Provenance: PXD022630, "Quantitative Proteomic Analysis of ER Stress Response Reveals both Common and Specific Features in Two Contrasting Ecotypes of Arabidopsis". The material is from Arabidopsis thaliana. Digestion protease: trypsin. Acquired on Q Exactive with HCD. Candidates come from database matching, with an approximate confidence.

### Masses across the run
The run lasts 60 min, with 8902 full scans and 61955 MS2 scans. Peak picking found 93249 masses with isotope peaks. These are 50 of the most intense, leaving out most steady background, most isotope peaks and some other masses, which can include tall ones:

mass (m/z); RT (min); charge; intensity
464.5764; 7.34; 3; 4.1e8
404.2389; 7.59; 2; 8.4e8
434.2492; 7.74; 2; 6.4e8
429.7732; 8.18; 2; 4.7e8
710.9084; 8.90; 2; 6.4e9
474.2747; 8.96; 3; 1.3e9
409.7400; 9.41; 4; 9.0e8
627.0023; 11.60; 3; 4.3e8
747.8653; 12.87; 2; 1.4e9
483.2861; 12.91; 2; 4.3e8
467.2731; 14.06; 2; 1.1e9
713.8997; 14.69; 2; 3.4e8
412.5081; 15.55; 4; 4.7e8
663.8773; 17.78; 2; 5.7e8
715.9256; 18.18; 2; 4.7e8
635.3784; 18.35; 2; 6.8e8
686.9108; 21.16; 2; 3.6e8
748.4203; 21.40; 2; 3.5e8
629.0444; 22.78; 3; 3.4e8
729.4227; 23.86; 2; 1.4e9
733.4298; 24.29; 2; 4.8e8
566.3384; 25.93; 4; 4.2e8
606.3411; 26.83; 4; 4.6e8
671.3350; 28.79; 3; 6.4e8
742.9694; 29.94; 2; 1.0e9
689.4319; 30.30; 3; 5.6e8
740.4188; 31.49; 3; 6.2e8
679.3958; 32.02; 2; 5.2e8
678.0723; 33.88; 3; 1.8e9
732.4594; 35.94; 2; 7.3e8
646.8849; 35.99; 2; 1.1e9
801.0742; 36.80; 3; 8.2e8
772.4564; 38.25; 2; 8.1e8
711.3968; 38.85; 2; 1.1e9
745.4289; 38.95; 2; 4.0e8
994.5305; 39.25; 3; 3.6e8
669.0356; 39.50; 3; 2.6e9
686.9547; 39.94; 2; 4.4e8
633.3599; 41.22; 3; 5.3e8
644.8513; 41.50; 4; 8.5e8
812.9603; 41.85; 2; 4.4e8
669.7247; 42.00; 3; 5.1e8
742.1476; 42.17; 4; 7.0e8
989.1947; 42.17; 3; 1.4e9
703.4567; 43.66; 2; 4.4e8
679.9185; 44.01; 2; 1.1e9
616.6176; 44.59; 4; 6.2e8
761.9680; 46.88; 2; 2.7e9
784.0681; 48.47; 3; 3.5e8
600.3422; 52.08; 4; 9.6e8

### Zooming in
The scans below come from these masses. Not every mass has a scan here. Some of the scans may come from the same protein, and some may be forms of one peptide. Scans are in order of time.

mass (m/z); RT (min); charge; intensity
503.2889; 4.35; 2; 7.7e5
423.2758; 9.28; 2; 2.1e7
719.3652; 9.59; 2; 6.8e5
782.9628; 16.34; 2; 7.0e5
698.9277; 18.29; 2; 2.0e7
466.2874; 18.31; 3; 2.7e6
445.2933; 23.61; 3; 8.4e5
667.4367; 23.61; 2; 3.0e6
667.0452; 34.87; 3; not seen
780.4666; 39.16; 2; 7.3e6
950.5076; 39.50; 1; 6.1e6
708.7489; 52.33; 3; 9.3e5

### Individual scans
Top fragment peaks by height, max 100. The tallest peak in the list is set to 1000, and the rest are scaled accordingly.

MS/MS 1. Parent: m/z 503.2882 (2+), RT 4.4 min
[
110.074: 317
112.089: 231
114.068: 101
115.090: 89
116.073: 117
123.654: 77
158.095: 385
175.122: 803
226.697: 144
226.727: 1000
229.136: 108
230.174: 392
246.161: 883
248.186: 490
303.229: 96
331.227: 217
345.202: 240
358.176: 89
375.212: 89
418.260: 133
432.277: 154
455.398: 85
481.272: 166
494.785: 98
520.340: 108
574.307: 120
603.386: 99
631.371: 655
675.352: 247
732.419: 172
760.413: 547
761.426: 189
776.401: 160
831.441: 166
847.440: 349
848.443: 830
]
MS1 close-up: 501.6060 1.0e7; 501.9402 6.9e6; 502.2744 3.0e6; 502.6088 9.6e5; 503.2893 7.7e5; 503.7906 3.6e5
Proposed peptide: unassigned

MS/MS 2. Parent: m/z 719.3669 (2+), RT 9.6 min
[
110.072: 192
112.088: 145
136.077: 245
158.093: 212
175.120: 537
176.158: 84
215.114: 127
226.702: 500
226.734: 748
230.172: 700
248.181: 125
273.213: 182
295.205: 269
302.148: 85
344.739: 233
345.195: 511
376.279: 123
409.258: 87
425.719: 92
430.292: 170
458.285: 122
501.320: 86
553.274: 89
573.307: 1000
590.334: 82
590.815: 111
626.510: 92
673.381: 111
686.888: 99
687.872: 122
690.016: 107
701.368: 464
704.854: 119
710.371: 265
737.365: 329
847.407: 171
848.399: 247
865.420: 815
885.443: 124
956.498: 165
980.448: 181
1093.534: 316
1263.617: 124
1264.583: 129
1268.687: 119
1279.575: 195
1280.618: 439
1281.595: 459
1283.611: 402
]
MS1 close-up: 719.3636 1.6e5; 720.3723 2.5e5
Proposed peptide: (tmt)-DIDQPSAYSGR
Match probability: 99%
Peak annotations: 112.088 = imm(R-NH3), 136.077 = imm(Y), 158.093 = y1-NH3, 175.120 = y1, 215.114 = y2-NH3, 230.172 = tag ion, 302.148 = y3-NH3, 345.195 = b1, 430.292 = a2, 458.285 = b2, 553.274 = y5, 573.307 = b3, 673.381 = a4, 701.368 = b4, 710.371 = p-H2O^2+, 737.365 = y7, 847.407 = y8-H2O, 848.399 = y8-NH3, 865.420 = y8, 885.443 = b6, 956.498 = b7, 980.448 = y9, 1093.534 = y10, 1263.617 = b10

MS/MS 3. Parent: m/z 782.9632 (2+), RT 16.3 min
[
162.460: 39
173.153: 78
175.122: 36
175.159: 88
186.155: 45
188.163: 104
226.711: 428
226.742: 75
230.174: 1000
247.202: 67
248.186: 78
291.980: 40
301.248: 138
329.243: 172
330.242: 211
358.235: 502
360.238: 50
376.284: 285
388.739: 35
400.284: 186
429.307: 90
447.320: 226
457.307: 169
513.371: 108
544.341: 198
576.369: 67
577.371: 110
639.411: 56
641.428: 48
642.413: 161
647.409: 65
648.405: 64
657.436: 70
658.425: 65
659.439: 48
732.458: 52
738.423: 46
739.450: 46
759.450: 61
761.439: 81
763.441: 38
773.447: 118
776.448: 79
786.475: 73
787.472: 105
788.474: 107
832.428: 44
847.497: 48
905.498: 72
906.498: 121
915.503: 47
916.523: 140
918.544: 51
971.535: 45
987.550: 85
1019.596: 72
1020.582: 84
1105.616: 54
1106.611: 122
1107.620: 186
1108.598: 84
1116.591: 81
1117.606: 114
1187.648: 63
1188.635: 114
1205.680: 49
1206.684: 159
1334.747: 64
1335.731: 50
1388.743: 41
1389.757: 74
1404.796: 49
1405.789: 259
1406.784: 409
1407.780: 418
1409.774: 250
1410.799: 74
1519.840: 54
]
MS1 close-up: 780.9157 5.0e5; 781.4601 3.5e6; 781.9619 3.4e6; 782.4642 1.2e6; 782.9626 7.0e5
Proposed peptide: (tmt)-QVSIEEAEAK(tmt) with an M+3 precursor
Match probability: 99%
Peak annotations: 230.174 = tag ion, 330.242 = a1, 358.235 = b1, 376.284 = y1, 429.307 = a2, 447.320 = y2, 457.307 = b2, 544.341 = b3, 576.369 = y3, 577.371 = y3 iso1, 639.411 = b4-H2O, 647.409 = y4, 648.405 = y4 iso1, 657.436 = b4, 776.448 = y5, 786.475 = b5, 787.472 = b5 iso1, 788.474 = b5 iso2, 905.498 = y6, 906.498 = y6 iso1, 1105.616 = y8, 1106.611 = y8 iso1, 1107.620 = y8 iso2, 1187.648 = y9-NH3, 1188.635 = y9-NH3 iso1

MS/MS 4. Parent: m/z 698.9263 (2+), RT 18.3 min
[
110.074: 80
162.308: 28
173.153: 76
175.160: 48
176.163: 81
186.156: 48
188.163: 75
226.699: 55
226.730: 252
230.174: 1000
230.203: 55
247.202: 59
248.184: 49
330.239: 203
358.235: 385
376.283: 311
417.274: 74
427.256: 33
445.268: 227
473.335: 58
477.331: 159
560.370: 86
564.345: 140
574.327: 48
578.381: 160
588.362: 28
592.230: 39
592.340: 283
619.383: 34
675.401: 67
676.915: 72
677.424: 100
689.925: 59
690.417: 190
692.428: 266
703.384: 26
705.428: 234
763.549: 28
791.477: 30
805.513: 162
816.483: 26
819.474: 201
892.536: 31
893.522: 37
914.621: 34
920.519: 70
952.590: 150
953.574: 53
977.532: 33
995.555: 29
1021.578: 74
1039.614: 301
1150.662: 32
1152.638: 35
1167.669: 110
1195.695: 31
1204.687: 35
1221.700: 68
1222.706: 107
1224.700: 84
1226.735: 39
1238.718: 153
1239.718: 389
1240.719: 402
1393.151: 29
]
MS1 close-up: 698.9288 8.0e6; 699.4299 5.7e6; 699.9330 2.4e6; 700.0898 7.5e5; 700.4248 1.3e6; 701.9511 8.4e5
Proposed peptide: (tmt)-QSFLNTTK(tmt)
Match probability: 99%
Peak annotations: 230.174 = tag ion, 330.239 = a1, 358.235 = b1, 376.283 = y1, 417.274 = a2, 427.256 = b2-H2O, 445.268 = b2, 477.331 = y2, 560.370 = y3-H2O, 564.345 = a3, 574.327 = b3-H2O, 578.381 = y3, 592.340 = b3, 675.401 = y4-NH3, 677.424 = a4, 689.925 = p-H2O^2+, 690.417 = p-NH3^2+, 692.428 = y4, 705.428 = b4, 791.477 = a5, 805.513 = y5, 819.474 = b5, 892.536 = a6, 920.519 = b6, 952.590 = y6, 1021.578 = b7, 1039.614 = y7

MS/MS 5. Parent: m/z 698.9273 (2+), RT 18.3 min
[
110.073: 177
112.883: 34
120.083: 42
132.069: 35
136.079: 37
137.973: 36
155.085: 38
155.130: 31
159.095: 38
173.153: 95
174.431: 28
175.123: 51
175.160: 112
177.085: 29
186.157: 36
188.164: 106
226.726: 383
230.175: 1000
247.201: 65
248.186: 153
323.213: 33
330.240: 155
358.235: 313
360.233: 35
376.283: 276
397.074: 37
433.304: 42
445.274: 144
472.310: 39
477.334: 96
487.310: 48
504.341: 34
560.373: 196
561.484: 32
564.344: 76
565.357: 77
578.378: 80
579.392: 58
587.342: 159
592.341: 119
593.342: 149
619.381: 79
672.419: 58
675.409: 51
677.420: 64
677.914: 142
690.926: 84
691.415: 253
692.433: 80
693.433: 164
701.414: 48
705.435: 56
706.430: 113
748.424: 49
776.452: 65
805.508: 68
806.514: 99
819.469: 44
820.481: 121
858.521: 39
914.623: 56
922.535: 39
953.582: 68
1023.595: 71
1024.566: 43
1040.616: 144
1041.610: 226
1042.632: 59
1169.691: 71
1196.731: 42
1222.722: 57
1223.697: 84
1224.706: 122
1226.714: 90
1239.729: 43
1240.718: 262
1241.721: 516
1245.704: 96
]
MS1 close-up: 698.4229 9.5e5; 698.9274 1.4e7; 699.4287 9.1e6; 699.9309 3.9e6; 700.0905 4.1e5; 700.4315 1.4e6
The same precursor as scan 4 and at about the same time. Recurring here: scan 4's b3, b4, b5, y1, y2, y3, y4 and y5.
Proposed peptide: (tmt)-QSFLNTTK(tmt)
Match probability: 99%
Peak annotations: 120.083 = imm(F), 230.175 = tag ion, 330.240 = a1, 358.235 = b1, 376.283 = y1, 445.274 = b2, 477.334 = y2, 560.373 = y3-H2O, 564.344 = a3, 578.378 = y3, 579.392 = y3 iso1, 592.341 = b3, 675.409 = y4-NH3, 692.433 = y4, 705.435 = b4, 805.508 = y5, 819.469 = b5

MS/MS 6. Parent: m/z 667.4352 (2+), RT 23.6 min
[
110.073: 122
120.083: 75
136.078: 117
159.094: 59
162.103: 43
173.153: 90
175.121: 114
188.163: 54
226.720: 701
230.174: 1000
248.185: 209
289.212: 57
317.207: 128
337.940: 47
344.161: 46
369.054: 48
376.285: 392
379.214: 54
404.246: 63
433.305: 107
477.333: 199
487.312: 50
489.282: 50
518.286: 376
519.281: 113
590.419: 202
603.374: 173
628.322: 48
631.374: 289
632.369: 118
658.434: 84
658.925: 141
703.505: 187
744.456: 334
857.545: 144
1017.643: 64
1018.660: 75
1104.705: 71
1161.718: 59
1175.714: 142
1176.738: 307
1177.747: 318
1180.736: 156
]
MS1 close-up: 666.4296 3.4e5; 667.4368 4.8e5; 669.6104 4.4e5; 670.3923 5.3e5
Proposed peptide: (tmt)-SSNILLTK(tmt)
Match probability: 99%
Peak annotations: 230.174 = tag ion, 289.212 = a1, 317.207 = b1, 376.285 = y1, 404.246 = b2, 477.333 = y2, 518.286 = b3, 519.281 = b3 iso1, 590.419 = y3, 603.374 = a4, 631.374 = b4, 632.369 = b4 iso1, 658.434 = p-H2O^2+, 658.925 = p-NH3^2+, 703.505 = y4, 744.456 = b5, 857.545 = b6

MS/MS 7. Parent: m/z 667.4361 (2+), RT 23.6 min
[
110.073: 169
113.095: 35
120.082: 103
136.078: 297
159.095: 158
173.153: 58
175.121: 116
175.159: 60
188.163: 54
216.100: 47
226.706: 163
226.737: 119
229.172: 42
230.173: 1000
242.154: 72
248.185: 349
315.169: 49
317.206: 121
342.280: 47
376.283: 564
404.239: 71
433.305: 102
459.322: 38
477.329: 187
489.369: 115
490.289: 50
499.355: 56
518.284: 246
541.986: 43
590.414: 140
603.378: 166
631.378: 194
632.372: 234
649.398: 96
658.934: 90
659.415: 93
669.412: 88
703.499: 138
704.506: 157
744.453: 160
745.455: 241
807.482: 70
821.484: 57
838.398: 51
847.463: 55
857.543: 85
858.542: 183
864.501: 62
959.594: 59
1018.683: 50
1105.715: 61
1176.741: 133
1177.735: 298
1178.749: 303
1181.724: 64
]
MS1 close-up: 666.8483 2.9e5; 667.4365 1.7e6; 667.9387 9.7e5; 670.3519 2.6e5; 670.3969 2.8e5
Same precursor as scan 6 and at about the same time. Shared peaks include that scan's b2, b3, b5, b6, y1, y2, y3 and y4.
Proposed peptide: (tmt)-SSNILLTK(tmt)
Match probability: 99%
Peak annotations: 230.173 = tag ion, 315.169 = internal SNI, 317.206 = b1, 376.283 = y1, 404.239 = b2, 459.322 = y2-H2O, 477.329 = y2, 490.289 = a3, 518.284 = b3, 590.414 = y3, 703.499 = y4, 744.453 = b5, 857.543 = b6

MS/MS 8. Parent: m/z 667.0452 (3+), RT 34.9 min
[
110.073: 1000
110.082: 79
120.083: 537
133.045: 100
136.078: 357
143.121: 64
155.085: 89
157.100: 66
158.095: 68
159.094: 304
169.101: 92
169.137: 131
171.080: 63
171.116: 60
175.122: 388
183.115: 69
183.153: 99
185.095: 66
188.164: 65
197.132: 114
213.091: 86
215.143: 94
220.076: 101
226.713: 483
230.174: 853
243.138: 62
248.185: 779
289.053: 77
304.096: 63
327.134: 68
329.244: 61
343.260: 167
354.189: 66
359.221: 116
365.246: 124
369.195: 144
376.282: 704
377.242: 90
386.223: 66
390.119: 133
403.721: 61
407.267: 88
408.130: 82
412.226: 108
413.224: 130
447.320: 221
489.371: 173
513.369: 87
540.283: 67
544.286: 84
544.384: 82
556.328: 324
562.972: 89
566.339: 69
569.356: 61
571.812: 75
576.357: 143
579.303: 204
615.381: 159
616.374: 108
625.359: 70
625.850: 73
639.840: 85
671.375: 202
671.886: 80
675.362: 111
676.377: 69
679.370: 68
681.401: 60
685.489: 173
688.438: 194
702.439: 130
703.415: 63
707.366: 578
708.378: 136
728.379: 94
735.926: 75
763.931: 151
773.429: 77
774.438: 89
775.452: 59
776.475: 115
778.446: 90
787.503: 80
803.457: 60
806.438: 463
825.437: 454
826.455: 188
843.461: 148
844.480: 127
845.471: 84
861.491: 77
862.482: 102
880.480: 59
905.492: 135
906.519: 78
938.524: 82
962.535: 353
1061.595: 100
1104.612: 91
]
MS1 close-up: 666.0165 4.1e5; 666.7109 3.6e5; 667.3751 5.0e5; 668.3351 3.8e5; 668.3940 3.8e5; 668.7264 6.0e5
Proposed peptide: (tmt)-FSDQVVGVLPGDGLPNR
Match probability: 99%
Peak annotations: 120.083 = imm(F), 158.095 = y1-NH3, 175.122 = y1, 185.095 = y3-NH3^2+, 230.174 = tag ion, 327.134 = internal PGDG, 369.195 = y3-NH3, 377.242 = b1, 386.223 = y3, 413.224 = y8^2+, 556.328 = y5, 579.303 = b3, 671.375 = y6, 679.370 = a4, 707.366 = b4, 708.378 = b4 iso1, 728.379 = y7, 778.446 = a5, 806.438 = b5, 825.437 = y8, 905.492 = b6, 938.524 = y9, 962.535 = b7, 1061.595 = b8

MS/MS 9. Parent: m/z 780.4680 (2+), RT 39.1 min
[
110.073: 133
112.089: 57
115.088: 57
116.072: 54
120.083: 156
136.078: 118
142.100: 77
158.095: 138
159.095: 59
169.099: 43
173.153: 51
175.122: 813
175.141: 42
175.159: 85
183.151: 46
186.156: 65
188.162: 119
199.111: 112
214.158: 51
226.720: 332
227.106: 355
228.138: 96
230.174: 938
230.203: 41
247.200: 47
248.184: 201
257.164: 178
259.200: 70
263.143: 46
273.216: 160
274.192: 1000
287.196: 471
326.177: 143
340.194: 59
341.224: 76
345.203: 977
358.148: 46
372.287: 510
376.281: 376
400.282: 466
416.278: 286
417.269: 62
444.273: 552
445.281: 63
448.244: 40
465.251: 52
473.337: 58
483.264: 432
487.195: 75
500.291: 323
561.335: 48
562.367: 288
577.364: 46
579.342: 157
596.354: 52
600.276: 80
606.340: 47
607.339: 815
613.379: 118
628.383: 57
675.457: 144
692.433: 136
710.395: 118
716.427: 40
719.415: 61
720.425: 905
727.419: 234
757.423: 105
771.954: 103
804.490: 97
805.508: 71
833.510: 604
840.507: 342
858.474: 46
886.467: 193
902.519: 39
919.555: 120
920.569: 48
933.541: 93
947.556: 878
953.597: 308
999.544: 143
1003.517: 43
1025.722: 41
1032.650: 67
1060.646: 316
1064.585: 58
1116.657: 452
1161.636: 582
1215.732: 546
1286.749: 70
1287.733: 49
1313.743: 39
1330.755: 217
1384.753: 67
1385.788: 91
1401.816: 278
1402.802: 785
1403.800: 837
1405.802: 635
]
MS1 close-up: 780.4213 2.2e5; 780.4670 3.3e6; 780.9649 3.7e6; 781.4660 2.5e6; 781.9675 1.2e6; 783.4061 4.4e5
Proposed peptide: (tmt)-DVYLLNLPEVR
Match probability: 99%
Peak annotations: 112.089 = imm(R-NH3), 136.078 = imm(Y), 158.095 = y1-NH3, 175.122 = y1, 199.111 = internal PE-CO, 227.106 = internal PE, 228.138 = internal LN, 230.174 = tag ion, 257.164 = y2-NH3, 263.143 = internal VY, 274.192 = y2, 326.177 = internal PEV, 340.194 = internal LPE, 341.224 = internal LLN, 345.203 = b1, 416.278 = a2, 444.273 = b2, 445.281 = b2 iso1, 483.264 = y4-NH3, 500.291 = y4, 579.342 = a3, 596.354 = y5-NH3, 607.339 = b3, 613.379 = y5, 692.433 = a4, 710.395 = y6-NH3, 720.425 = b4, 727.419 = y6, 771.954 = p-NH3^2+, 805.508 = a5, 833.510 = b5, 840.507 = y7, 919.555 = a6, 920.569 = a6 iso1, 947.556 = b6, 953.597 = y8, 1032.650 = a7, 1060.646 = b7, 1116.657 = y9, 1215.732 = y10, 1286.749 = b9, 1287.733 = b9 iso1

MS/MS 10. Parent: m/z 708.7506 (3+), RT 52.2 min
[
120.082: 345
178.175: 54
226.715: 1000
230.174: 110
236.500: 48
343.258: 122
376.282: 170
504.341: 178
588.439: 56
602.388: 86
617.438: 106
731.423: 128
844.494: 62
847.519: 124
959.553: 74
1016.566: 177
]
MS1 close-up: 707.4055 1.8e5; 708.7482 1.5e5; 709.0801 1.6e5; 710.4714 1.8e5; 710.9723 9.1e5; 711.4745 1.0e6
Proposed peptide: (tmt)-ITASELDGFLTELQK(tmt) with an M+1 precursor
Match probability: 99%
Peak annotations: 120.082 = imm(F), 230.174 = tag ion, 343.258 = b1, 376.282 = y1, 504.341 = y2, 602.388 = b4, 617.438 = y3, 731.423 = b5, 844.494 = b6, 847.519 = y5, 959.553 = b7, 1016.566 = b8

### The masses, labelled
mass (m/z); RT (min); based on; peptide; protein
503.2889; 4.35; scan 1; unlabelled; -
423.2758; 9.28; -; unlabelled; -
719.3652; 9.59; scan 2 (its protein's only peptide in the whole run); (tmt)-DIDQPSAYSGR; Uncharacterized protein At5g60170 (Q0WQI8) (rests on one peptide)
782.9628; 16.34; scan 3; (tmt)-QVSIEEAEAK(tmt) with an M+3 precursor; RABH1B
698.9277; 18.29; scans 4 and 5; (tmt)-QSFLNTTK(tmt); RABH1B
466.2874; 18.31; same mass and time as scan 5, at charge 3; (tmt)-QSFLNTTK(tmt); RABH1B
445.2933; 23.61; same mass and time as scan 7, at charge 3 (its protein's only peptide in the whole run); (tmt)-SSNILLTK(tmt); RKL1 (rests on one peptide)
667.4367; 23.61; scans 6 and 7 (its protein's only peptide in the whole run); (tmt)-SSNILLTK(tmt); RKL1 (rests on one peptide)
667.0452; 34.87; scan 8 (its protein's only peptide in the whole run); (tmt)-FSDQVVGVLPGDGLPNR; APF1 (rests on one peptide)
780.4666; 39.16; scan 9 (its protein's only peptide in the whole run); (tmt)-DVYLLNLPEVR; At1g50450/F11F12_20 (Q94BZ0) (rests on one peptide)
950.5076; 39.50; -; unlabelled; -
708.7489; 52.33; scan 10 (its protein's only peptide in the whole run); (tmt)-ITASELDGFLTELQK(tmt) with an M+1 precursor; KPHMT1 (rests on one peptide)

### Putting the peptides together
- Scans 3, 4 and 5: 2 peptides of Ras-related protein RABH1b (RABH1B, O80501). These scans cover residues 95-102 and 131-140 of its 208 residues.